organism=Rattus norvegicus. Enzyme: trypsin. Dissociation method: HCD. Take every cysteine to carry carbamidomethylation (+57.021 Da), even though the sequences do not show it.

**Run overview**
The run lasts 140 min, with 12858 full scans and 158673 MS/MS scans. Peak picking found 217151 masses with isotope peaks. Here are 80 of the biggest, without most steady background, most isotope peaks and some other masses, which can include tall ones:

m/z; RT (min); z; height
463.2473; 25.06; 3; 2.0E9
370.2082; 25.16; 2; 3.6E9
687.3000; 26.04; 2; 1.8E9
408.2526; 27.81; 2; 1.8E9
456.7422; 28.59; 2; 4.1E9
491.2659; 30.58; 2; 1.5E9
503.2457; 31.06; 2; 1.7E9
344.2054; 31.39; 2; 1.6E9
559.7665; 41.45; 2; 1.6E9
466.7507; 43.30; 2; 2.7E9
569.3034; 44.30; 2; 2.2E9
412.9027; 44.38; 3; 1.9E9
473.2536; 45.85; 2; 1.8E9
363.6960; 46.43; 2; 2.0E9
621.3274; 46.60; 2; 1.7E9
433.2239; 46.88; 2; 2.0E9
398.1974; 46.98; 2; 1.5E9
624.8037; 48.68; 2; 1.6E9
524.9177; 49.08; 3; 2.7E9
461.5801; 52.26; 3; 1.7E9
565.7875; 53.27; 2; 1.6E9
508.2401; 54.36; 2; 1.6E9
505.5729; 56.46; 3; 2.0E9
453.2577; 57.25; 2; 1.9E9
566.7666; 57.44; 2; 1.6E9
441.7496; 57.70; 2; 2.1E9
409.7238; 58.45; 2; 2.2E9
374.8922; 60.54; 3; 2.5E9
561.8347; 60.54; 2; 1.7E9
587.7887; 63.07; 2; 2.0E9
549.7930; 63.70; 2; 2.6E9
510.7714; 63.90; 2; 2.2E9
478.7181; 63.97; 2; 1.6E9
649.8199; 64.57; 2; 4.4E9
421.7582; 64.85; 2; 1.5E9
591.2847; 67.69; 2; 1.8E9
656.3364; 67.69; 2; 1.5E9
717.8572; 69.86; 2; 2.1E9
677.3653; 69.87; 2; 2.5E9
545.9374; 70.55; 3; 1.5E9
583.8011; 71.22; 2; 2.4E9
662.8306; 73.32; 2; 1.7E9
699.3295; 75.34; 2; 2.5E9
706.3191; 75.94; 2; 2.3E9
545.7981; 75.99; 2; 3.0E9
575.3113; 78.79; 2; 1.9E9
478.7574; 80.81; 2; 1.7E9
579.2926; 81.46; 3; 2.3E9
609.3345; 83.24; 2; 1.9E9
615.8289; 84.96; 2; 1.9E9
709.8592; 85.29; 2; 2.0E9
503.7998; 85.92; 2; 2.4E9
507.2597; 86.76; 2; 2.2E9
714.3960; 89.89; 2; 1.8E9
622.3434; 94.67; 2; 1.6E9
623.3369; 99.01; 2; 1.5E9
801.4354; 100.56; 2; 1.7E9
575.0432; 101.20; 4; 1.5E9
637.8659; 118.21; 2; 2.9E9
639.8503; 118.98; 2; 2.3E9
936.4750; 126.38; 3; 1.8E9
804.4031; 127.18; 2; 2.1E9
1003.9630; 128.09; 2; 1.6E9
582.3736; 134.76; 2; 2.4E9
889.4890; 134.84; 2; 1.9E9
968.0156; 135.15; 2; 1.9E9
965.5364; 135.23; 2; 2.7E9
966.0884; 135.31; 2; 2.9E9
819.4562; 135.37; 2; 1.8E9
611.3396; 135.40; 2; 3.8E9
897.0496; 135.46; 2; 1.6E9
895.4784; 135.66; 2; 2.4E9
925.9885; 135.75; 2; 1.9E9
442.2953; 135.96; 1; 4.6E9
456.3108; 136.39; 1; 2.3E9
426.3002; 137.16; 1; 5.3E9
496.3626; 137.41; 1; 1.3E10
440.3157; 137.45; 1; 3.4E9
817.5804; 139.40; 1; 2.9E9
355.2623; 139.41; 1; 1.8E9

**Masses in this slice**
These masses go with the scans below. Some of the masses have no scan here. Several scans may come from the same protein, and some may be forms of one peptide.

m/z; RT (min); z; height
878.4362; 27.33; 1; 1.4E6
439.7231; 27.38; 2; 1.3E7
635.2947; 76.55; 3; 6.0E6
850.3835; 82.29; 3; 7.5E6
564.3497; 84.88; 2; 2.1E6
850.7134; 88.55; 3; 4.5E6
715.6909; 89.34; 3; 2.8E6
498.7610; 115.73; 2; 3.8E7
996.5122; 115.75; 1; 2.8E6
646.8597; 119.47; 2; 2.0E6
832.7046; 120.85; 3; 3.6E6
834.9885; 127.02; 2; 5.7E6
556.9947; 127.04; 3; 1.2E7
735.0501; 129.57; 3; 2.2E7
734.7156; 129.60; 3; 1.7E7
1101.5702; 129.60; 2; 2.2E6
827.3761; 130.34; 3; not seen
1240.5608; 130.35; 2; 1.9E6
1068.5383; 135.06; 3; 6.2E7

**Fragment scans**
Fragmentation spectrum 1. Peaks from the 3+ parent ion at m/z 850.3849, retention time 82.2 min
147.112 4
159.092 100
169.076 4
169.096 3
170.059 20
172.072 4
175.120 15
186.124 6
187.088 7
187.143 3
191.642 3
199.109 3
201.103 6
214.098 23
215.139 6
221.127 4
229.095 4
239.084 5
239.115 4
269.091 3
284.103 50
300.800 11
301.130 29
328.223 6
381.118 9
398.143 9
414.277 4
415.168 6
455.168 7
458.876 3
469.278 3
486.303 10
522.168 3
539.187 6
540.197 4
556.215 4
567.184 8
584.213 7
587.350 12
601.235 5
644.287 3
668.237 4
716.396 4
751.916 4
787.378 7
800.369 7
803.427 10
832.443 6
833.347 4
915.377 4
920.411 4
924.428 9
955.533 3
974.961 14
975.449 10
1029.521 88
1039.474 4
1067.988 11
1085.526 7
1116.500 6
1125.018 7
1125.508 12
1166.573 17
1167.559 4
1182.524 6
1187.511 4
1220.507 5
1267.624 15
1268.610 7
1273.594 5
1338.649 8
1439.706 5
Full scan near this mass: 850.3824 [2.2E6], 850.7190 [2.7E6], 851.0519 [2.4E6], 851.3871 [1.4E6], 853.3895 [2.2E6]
Likeliest peptide: WNNGETFTCTATHPESETPLTR 99%
Labelled peaks:
y1	175.120
y4	486.303
y5	587.350
y6	716.396
y7	803.427
y9	1029.521
y10	1166.573
y11	1267.624
y12	1338.649
y13	1439.706
y14++	800.369
y16++	924.428
y17++	974.961
y18++	1039.474
y19++	1067.988
y20++	1125.018
b2	301.130
b3	415.168
b5	601.235
y3-H2O++	186.124
y4-NH3	469.278
y20-NH3++	1116.500
b2-NH3	284.103
b3-NH3	398.143
b4-NH3	455.168
b5-NH3	584.213
int(NG)	172.072
int(LT-CO)	187.143
int(TP)	199.109
int(LT)	215.139
int(NN)	229.095
int(TH)	239.115
Imm-W	159.092

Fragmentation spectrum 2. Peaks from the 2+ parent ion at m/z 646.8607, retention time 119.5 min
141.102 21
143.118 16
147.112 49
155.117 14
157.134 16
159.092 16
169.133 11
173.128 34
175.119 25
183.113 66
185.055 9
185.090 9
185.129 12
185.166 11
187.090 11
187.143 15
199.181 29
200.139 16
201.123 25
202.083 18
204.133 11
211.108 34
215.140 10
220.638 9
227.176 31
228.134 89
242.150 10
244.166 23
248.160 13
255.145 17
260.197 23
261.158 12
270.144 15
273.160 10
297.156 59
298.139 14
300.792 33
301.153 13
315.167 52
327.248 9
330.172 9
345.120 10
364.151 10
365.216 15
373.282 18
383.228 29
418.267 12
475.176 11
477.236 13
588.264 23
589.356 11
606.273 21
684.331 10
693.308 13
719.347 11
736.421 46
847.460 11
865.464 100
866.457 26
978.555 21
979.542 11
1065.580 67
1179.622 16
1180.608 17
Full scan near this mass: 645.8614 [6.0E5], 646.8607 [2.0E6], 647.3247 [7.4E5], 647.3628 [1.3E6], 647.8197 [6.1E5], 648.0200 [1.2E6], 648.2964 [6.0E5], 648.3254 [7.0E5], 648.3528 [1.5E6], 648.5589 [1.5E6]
Likeliest peptide: LNSIEFTDIIK 99%
Labelled peaks:
y1	147.112
y2	260.197
y3	373.282
y5	589.356
y6	736.421
y7	865.464
y8	978.555
y9	1065.580
y10	1179.622
b2	228.134
b3	315.167
y7-H2O	847.460
b2-NH3	211.108
b3-H2O	297.156
b3-NH3	298.139
a2	200.139
int(SI-CO)	173.128
int(SI-H2O)	183.113
int(II-CO)	199.181
int(SI)	201.123
int(NS)	202.083
int(II)	227.176
int(FTD)	364.151
int(SIEF)	477.236

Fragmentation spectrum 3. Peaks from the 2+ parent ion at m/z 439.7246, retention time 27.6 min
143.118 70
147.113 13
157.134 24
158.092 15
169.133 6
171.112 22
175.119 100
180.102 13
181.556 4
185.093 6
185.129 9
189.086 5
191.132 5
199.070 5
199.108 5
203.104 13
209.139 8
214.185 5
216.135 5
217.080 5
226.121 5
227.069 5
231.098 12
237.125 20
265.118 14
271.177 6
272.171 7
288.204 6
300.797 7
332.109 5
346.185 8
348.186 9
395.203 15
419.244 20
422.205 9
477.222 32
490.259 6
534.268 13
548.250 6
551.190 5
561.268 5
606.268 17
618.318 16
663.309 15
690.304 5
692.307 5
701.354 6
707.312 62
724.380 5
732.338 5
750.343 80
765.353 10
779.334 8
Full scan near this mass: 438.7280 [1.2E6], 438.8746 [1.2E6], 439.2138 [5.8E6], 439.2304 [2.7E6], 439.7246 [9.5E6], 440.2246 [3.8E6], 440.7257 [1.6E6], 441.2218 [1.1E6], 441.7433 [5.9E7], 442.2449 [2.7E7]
Likeliest peptide: KSEDMLR 99%
Labelled peaks:
y1	175.119
y2	288.204
y3	419.244
y4	534.268
y5	663.309
y6	750.343
b2	216.135
y1-NH3	158.092
y2-NH3	271.177
y6-H2O	732.338
b2-NH3	199.108
int(SED)	332.109

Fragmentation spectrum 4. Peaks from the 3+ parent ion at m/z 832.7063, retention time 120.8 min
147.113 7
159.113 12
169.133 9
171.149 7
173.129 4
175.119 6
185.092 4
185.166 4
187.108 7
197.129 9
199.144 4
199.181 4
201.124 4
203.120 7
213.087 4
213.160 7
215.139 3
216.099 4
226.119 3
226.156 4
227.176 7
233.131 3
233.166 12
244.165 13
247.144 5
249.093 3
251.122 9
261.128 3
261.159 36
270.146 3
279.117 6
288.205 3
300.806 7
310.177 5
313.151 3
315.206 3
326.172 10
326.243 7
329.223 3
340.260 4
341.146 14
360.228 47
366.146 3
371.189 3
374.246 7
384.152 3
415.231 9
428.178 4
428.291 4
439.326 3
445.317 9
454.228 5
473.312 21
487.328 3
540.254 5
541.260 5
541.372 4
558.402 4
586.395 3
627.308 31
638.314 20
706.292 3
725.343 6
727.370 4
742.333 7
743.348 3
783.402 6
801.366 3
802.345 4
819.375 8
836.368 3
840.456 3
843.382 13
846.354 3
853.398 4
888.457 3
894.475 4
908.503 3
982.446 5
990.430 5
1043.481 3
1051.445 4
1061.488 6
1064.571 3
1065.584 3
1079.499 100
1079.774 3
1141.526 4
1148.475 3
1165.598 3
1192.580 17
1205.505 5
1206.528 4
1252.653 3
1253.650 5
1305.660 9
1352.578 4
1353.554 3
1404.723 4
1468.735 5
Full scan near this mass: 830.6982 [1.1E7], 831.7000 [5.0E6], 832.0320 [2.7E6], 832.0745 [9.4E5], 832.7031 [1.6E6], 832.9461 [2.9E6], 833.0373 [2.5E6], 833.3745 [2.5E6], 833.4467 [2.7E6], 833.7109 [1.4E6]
Likeliest peptide: FMSPDQLPVEFGGTM[Oxidation]TDPDGNPK 99%
Labelled peaks:
y1	147.113
y2	244.165
y4	415.231
y6	627.308
y7	742.333
y8	843.382
y9	990.430
y11	1148.475
y12	1205.505
y13	1352.578
b2	279.117
b3	366.146
b6	706.292
b7	819.375
y2-H2O	226.156
b7-H2O	801.366
b7-NH3	802.345
a2	251.122

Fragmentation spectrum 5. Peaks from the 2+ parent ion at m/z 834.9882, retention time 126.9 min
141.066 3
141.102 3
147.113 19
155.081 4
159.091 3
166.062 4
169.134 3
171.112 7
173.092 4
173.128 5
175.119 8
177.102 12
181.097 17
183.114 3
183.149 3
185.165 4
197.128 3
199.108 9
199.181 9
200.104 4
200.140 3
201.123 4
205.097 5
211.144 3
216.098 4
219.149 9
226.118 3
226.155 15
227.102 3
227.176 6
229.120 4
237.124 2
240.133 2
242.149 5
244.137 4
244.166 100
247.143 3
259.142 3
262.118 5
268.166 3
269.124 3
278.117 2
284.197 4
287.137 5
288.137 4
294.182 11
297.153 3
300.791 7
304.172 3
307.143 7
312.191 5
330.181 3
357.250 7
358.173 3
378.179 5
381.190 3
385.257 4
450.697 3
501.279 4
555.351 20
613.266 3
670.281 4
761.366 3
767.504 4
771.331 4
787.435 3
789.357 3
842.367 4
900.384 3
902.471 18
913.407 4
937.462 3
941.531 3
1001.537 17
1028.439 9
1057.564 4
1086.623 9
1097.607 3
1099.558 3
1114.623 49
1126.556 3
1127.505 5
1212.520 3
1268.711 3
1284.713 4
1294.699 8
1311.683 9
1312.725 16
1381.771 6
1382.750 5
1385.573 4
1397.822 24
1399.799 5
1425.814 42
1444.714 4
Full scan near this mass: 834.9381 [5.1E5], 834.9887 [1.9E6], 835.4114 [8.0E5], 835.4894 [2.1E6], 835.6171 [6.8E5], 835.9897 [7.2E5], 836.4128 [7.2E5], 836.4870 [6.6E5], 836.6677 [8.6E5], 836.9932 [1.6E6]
Likeliest peptide: FREILQDVLPTLPK 99%
Labelled peaks:
y1	147.113
y2	244.166
y3	357.250
y5	555.351
y7	767.504
b2	304.172
b6	787.435
b7	902.471
b8	1001.537
b8++	501.279
b9	1114.623
b11	1312.725
b12	1425.814
y2-H2O	226.155
b9-NH3	1097.607
b11-H2O	1294.699
a9	1086.623
a12	1397.822
int(PT-CO)	171.112
int(PT-H2O)	181.097
int(LP-CO)	183.149
int(PT)	199.108
int(IL-CO)	199.181
int(LP)	211.144
int(IL)	227.176
int(LQ)	242.149
int(LPT-H2O)	294.182
int(LPT)	312.191

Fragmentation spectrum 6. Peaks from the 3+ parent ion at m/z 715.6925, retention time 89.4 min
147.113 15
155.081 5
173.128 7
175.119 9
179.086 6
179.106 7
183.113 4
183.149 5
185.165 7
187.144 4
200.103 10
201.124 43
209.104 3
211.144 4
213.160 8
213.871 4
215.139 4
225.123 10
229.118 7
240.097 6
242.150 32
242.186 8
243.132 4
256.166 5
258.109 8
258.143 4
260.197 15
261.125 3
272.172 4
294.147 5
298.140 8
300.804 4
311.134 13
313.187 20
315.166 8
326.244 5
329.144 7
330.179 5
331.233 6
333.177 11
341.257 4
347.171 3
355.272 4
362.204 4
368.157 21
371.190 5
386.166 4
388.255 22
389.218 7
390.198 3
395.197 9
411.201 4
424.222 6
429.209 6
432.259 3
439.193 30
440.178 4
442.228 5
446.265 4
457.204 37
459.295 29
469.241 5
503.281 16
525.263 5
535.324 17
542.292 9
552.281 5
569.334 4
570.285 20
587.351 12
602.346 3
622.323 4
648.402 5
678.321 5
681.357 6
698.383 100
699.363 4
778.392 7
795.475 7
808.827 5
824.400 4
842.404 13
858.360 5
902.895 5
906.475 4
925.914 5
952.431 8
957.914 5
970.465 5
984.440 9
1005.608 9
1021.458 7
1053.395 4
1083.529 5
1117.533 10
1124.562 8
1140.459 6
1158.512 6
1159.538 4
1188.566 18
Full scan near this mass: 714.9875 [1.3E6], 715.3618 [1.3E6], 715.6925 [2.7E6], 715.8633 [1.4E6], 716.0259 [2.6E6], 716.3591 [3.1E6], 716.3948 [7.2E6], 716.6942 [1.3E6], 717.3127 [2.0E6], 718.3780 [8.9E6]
Likeliest peptide: IKVCEMLLHECELQSQK 90%
Labelled peaks:
y1	147.113
y3	362.204
y8	1021.458
y9	1158.512
y14++	902.895
y15++	952.431
b2	242.186
b3	341.257
y2-NH3	258.143
b7-NH3++	429.209

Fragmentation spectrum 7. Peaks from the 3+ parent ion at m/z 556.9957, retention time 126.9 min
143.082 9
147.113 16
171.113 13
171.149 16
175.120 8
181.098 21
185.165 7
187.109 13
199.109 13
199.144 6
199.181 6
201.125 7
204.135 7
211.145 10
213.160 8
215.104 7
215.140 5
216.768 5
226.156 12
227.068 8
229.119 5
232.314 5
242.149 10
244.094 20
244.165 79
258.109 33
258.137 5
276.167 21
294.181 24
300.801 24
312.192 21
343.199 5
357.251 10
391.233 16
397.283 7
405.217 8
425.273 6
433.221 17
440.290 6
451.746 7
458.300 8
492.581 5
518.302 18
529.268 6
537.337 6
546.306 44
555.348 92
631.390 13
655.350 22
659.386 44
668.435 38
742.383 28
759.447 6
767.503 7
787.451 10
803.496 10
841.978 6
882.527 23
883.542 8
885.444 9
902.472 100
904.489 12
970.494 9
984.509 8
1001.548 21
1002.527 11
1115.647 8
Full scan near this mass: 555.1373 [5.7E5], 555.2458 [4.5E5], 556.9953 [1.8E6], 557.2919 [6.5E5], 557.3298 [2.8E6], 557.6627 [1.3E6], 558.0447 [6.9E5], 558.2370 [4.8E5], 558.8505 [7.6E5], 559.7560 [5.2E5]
The same neutral mass as scan 5, in a different charge state and at about the same time. Shared peaks include that scan's b6, b7, b8, y1, y2, y3, y5 and y7.
Likeliest peptide: FREILQDVLPTLPK 99%
Labelled peaks:
y1	147.113
y2	244.165
y3	357.251
y4	458.300
y5	555.348
y6	668.435
y7	767.503
y8	882.527
b3	433.221
b4	546.306
b5	659.386
b6	787.451
b7	902.472
b7++	451.746
b8	1001.548
y2-H2O	226.156
y4-H2O	440.290
y5-H2O	537.337
b4-NH3	529.268
b7-NH3	885.444
b8-NH3	984.509
a3	405.217
a5	631.390
int(PT-CO)	171.113
int(PT-H2O)	181.098
int(VL-CO)	185.165
int(DV-CO)	187.109
int(PT)	199.109
int(LP)	211.145
int(VL)	213.160
int(DV)	215.104
int(TL)	215.140
int(LQ)	242.149
int(QD)	244.094
int(LPT-H2O)	294.181
int(LPT)	312.192
int(LPTL)	425.273

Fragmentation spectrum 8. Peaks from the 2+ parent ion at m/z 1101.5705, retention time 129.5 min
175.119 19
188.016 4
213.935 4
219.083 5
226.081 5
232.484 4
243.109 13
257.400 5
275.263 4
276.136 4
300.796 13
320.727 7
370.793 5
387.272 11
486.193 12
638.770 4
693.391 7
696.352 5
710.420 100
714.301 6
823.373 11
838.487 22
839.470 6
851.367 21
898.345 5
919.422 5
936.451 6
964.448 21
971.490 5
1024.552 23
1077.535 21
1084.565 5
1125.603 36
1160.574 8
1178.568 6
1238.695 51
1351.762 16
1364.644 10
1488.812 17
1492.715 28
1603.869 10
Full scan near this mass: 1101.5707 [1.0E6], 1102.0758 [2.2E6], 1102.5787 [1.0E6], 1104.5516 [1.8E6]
Likeliest peptide: NQQDLDHILTWQPPEVIR 99%
Labelled peaks:
y1	175.119
y3	387.272
y6	710.420
y7	838.487
y8	1024.552
y9	1125.603
y10	1238.695
y11	1351.762
y12	1488.812
y13	1603.869
b2	243.109
b4	486.193
b6	714.301
b7	851.367
b8	964.448
b9	1077.535
b10	1178.568
b11	1364.644
b12	1492.715
y6-NH3	693.391
b2-NH3	226.081
b10-H2O	1160.574
a7	823.373
a8	936.451

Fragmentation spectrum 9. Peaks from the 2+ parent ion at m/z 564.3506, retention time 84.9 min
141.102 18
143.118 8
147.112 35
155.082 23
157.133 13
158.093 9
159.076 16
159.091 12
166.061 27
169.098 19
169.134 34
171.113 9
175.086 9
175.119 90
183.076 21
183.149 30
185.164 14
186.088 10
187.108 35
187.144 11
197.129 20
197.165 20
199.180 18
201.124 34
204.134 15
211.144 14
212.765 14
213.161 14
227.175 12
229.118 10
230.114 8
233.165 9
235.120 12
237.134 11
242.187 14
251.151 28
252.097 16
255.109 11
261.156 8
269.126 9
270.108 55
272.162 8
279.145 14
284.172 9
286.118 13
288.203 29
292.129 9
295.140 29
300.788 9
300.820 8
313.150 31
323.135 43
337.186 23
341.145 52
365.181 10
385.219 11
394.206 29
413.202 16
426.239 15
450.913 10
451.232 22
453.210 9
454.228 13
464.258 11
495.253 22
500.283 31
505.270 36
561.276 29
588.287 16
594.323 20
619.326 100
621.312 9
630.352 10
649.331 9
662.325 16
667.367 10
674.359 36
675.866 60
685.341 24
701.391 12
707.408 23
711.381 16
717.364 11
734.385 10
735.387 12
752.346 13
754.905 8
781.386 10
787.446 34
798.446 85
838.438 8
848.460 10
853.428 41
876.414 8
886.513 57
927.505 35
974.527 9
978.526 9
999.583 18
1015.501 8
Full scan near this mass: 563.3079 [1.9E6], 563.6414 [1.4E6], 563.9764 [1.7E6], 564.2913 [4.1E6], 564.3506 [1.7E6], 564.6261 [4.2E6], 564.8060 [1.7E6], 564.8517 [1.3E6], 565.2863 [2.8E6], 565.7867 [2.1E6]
Likeliest peptide: KIVILGGNWK 90%
Labelled peaks:
y1	147.112
y5	561.276
y6	674.359
y7	787.446
y8	886.513
y9	999.583
b2	242.187
Imm-W	159.091

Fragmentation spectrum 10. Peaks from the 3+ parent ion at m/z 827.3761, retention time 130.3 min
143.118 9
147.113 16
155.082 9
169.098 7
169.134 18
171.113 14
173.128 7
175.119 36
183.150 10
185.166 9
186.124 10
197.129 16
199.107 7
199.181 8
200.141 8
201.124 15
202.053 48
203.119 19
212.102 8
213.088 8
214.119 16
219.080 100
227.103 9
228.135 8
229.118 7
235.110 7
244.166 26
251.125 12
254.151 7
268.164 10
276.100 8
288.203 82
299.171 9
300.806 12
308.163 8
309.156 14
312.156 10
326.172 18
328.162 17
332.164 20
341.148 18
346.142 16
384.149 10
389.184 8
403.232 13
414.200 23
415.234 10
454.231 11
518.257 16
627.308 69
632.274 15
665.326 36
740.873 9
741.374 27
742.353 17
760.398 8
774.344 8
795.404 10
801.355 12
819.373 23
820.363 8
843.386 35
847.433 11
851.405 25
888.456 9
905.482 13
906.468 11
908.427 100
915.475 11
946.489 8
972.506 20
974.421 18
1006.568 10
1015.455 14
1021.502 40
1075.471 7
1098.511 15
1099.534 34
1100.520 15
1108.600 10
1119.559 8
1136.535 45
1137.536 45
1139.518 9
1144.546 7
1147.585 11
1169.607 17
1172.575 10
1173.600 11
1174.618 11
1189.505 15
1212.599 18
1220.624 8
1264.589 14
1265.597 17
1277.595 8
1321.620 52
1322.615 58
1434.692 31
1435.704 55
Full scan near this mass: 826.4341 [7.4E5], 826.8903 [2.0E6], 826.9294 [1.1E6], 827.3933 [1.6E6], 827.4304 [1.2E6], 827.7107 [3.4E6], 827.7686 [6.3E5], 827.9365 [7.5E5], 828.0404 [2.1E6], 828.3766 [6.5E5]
Relative to scan 4, this peptide measures about 15.99 Da lighter. Shared peaks include scan 4's b7, y1, y2, y4, y6 and y8. Shifted by that mass: scan 4's y9 to 974.421, y12 to 1189.505.
Likeliest peptide: FMSPDQLPVEFGGTMTDPDGNPK 90%
Labelled peaks:
y1	147.113
y2	244.166
y4	415.234
y6	627.308
y8	843.386
y9	974.421
y10	1075.471
y12	1189.505
b7	819.373
b10	1144.546
y15-NH3++	774.344
b7-H2O	801.355
a2	251.125
Looks chimeric with: AM[Oxidation]LGQDIGWFDDLR [z=2] - y1 175.119, b2 219.080, y2 288.203, b3 332.164, b4 389.184, y3 403.232, y4 518.257, b6 632.274, y5 665.326, y6 851.405, y7 908.427, y9 1136.535, y10 1264.589, y11 1321.620, y12 1434.692

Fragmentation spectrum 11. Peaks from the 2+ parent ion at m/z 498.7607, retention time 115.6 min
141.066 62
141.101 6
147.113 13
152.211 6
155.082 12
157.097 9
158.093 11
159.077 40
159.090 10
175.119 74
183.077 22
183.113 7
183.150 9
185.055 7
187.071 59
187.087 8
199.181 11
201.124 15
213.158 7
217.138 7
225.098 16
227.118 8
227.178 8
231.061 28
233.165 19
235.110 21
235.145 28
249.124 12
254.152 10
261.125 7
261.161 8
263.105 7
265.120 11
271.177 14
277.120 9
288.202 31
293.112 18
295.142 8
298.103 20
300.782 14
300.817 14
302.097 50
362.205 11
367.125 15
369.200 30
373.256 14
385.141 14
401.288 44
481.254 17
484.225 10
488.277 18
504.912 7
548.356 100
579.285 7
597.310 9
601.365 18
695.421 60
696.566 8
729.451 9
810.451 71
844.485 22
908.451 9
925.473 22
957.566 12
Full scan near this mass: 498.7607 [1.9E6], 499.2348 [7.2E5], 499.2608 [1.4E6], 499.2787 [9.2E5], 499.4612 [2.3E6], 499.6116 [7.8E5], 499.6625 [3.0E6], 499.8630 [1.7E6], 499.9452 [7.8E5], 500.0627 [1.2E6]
Likeliest peptide: ADDFFLLR 99%
Labelled peaks:
y1	175.119
y2	288.202
y3	401.288
y4	548.356
y5	695.421
y6	810.451
y7	925.473
b2	187.071
b3	302.097
y1-NH3	158.093
y2-NH3	271.177
y7-NH3	908.451
a2	159.077
int(DD)	231.061
int(FL-CO)	233.165
int(FL)	261.161
int(FF)	295.142
Looks chimeric with: VYEFLDKLDVVR [z=3] - y3 373.256, y5 601.365, y7 844.485, y8 957.566

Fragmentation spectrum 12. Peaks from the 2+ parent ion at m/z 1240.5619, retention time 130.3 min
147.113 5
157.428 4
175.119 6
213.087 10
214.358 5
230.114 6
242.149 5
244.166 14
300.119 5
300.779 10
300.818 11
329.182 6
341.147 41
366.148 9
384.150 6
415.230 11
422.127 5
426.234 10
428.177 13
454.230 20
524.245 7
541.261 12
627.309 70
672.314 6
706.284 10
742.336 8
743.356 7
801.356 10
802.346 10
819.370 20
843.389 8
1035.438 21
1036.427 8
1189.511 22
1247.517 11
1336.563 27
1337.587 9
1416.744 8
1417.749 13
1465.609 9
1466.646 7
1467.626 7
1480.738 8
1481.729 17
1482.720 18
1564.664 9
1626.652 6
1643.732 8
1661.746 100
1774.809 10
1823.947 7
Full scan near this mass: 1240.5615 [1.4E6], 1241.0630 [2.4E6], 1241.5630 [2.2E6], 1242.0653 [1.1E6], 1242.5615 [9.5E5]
Same neutral mass as scan 10, at another charge and at about the same time. The peaks in common include scan 10's b7, y1, y2, y4, y6, y8 and y12.
Likeliest peptide: FMSPDQLPVEFGGTMTDPDGNPK 99%
Labelled peaks:
y1	147.113
y2	244.166
y4	415.230
y6	627.309
y7	742.336
y8	843.389
y12	1189.511
y13	1336.563
y14	1465.609
y16	1661.746
y17	1774.809
b3	366.148
b6	706.284
b7	819.370
y16-H2O	1643.732
b7-H2O	801.356
b7-NH3	802.346
int(PD)	213.087
int(QL)	242.149
int(SPD)	300.119
int(PDQ)	341.147
int(PDGN)	384.150
int(SPDQ)	428.177
int(PDQL)	454.230

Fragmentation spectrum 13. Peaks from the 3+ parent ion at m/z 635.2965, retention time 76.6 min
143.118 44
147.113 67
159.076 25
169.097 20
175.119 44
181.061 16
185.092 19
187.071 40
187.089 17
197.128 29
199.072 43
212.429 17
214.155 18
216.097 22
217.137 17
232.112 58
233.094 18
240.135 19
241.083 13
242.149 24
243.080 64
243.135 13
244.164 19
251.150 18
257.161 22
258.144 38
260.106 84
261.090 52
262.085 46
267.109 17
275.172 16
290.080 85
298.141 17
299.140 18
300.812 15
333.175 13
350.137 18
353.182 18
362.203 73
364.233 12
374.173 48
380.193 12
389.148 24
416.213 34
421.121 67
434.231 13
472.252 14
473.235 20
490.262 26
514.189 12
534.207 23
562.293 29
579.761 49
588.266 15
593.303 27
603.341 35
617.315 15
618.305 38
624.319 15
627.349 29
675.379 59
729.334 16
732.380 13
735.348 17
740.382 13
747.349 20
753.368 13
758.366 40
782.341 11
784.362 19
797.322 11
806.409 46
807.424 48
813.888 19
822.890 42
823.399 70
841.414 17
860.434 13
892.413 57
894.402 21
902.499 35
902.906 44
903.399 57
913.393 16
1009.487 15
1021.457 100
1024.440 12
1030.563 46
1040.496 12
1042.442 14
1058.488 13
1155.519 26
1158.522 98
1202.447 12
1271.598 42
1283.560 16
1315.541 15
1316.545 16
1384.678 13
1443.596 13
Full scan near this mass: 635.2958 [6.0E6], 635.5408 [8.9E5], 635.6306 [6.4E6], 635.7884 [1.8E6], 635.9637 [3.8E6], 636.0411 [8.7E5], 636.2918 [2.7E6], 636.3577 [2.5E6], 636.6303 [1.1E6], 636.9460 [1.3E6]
Compared with scan 6, this peptide measures about 241.19 Da lighter. Shared peaks include that scan's y1, y3, y8, y9 and y14++.
Likeliest peptide: VCEMLLHECELQSQK 99%
Labelled peaks:
y1	147.113
y2	275.172
y3	362.203
y4	490.262
y5	603.341
y6	732.380
y7	892.413
y8	1021.457
y9	1158.522
y9++	579.761
y10	1271.598
y11	1384.678
y12++	758.366
y13++	822.890
y14++	902.906
b2	260.106
b3	389.148
y2-H2O	257.161
y2-NH3	258.144
y4-H2O	472.252
y4-NH3	473.235
y13-H2O++	813.888
y14-NH3++	894.402
a2	232.112
int(LLH)	364.233
int(EML)	374.173
int(LHE)	380.193
int(CEM)	421.121
int(CEML)	534.207
y13++ isotope	823.399

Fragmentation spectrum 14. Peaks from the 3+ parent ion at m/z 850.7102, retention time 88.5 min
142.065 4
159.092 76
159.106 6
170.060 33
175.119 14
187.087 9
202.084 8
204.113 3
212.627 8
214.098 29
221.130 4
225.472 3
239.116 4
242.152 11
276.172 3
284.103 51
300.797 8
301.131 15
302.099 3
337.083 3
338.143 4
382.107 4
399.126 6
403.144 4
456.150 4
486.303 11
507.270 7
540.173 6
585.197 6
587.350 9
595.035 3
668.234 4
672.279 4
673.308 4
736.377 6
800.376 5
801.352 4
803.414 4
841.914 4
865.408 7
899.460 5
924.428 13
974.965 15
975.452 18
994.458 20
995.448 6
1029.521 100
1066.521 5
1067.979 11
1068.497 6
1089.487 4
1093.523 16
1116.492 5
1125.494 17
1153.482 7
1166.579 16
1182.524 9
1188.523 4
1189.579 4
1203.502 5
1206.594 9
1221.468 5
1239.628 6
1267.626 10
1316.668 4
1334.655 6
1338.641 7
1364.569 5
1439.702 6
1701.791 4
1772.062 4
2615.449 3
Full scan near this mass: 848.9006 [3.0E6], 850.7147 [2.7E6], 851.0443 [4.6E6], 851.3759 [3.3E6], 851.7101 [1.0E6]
Compared with scan 1, this peptide measures about 0.98 Da heavier. Shared peaks include that scan's y10, y11, y12, y13, y14++, y16++, y17++ and y19++. Shifted by that mass, divided by the ion's charge: that scan's y20++ to 1125.494.
Likeliest peptide: WNN[Deamidated]GETFTCTATHPESETPLTR 99%
Labelled peaks:
y1	175.119
y2	276.172
y4	486.303
y5	587.350
y7	803.414
y9	1029.521
y10	1166.579
y11	1267.626
y12	1338.641
y13	1439.702
y14++	800.376
y16++	924.428
y17++	974.965
y19++	1067.979
y20++	1125.494
y21++	1182.524
b2	301.131
b21++	1188.523
y20-H2O++	1116.492
b2-NH3	284.103
b3-NH3	399.126
b4-NH3	456.150
b5-NH3	585.197
int(TH)	239.116
int(N[Deamidated]GE)	302.099
int(N[Deamidated]GET)	403.144
Imm-W	159.092

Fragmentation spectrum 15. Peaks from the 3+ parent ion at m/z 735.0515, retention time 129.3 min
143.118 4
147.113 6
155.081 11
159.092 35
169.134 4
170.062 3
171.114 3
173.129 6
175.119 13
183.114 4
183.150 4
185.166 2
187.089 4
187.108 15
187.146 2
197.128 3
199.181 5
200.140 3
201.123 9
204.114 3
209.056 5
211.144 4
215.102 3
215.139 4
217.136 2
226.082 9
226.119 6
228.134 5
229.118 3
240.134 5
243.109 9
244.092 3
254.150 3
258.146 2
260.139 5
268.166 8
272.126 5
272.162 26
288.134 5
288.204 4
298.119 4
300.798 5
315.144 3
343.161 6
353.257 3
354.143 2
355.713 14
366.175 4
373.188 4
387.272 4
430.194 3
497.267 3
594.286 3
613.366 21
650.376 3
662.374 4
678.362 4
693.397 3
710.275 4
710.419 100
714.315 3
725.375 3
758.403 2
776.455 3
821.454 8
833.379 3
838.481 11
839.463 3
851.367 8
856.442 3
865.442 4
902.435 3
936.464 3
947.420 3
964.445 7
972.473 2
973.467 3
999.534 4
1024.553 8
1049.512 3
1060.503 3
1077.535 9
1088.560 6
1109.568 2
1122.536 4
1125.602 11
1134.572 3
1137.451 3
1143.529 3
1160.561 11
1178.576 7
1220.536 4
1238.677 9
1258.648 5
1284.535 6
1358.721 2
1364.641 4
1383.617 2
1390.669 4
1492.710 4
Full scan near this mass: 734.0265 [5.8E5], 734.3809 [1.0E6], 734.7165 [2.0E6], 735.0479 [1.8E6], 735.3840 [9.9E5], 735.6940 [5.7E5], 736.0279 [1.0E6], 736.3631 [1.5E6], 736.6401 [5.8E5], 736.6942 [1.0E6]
Likeliest peptide: NQQDLDHILTWQPPEVIR selected as M+1 99%
Labelled peaks:
y1	175.119
y2	288.204
y3	387.272
y5	613.366
y6	710.419
y6++	355.713
y7	838.481
y8	1024.553
y9	1125.602
y10	1238.677
b2	243.109
b6	714.315
b7	851.367
b8	964.445
b9	1077.535
b10	1178.576
b11	1364.641
b12	1492.710
y6-NH3	693.397
y7-NH3	821.454
b2-NH3	226.082
b3-NH3	354.143
b8-NH3	947.420
b9-NH3	1060.503
b10-H2O	1160.561
int(LT-CO)	187.146
int(LT-H2O)	197.128
int(DL-CO)	201.123
int(LT)	215.139
int(QP)	226.119
int(DL)	229.118
int(QD)	244.092
int(TW-CO)	260.139
int(TW)	288.134
int(WQ)	315.144
int(LDH)	366.175
Imm-W	159.092

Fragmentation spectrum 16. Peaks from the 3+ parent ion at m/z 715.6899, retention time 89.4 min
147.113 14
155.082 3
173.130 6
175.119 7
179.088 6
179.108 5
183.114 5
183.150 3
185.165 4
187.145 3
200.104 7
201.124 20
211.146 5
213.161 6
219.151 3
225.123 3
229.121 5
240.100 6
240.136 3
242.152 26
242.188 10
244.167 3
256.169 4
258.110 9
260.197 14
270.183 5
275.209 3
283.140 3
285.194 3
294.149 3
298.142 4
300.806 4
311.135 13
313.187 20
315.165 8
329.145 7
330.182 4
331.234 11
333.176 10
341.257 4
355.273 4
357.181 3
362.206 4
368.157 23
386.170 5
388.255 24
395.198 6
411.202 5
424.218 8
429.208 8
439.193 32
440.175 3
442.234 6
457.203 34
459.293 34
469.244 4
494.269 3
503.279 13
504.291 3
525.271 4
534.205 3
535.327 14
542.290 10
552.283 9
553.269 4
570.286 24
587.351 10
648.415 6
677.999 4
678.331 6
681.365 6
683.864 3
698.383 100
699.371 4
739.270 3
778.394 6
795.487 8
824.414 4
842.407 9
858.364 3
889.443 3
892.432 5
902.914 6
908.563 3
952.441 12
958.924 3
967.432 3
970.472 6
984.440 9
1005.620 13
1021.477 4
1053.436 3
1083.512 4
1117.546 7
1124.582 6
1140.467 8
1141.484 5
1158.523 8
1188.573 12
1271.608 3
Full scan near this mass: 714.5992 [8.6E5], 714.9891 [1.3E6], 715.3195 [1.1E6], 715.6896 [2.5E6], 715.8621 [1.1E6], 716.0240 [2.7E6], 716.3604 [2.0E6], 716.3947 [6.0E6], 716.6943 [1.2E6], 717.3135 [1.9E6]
The same precursor as scan 6 and at about the same time. Recurring here: that scan's b2, b3, y1, y3, y8, y9, y14++ and y15++.
Likeliest peptide: IKVCEMLLHECELQSQK 90%
Labelled peaks:
y1	147.113
y3	362.206
y7	892.432
y8	1021.477
y9	1158.523
y10	1271.608
y14++	902.914
y15++	952.441
y16+++	677.999
b2	242.188
b3	341.257
b8++	494.269
b9	1124.582
y9-NH3	1141.484
b7-NH3++	429.208
y16+++ isotope	678.331

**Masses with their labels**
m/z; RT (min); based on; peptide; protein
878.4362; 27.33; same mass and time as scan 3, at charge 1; KSEDMLR; Sec14l4
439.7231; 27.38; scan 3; KSEDMLR; Sec14l4
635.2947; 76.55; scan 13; VCEMLLHECELQSQK; Sec14l4
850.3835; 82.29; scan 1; WNNGETFTCTATHPESETPLTR; BWK3 (Q5VLR6)
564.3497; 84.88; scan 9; KIVILGGNWK; Sec14l4
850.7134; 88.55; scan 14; WNN[Deamidated]GETFTCTATHPESETPLTR; BWK3 (Q5VLR6)
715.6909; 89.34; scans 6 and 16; IKVCEMLLHECELQSQK; Sec14l4
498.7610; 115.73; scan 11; ADDFFLLR; Sec14l4
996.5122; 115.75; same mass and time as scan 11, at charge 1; ADDFFLLR; Sec14l4
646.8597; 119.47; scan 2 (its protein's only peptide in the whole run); LNSIEFTDIIK; Tfrc (rests on one peptide)
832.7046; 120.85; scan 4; FMSPDQLPVEFGGTM[Oxidation]TDPDGNPK; Sec14l4
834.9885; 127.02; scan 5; FREILQDVLPTLPK; Sec14l4
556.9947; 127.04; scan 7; FREILQDVLPTLPK; Sec14l4
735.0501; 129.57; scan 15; NQQDLDHILTWQPPEVIR selected as M+1; Sec14l4
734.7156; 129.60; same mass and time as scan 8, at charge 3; NQQDLDHILTWQPPEVIR; Sec14l4
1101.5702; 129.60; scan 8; NQQDLDHILTWQPPEVIR; Sec14l4
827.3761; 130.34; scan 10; FMSPDQLPVEFGGTMTDPDGNPK; Sec14l4
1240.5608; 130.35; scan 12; FMSPDQLPVEFGGTMTDPDGNPK; Sec14l4
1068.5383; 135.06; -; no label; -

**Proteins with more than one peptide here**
- Scans 3, 4, 5, 6, 7, 8, 9, 10, 11, 12, 13, 15 and 16: 8 peptides of SEC14-like lipid binding 4 (Sec14l4, D3ZUU8). These scans cover residues 19-40, 51-57, 64-81, 125-141, 216-225 and 231-253 of its 412 residues.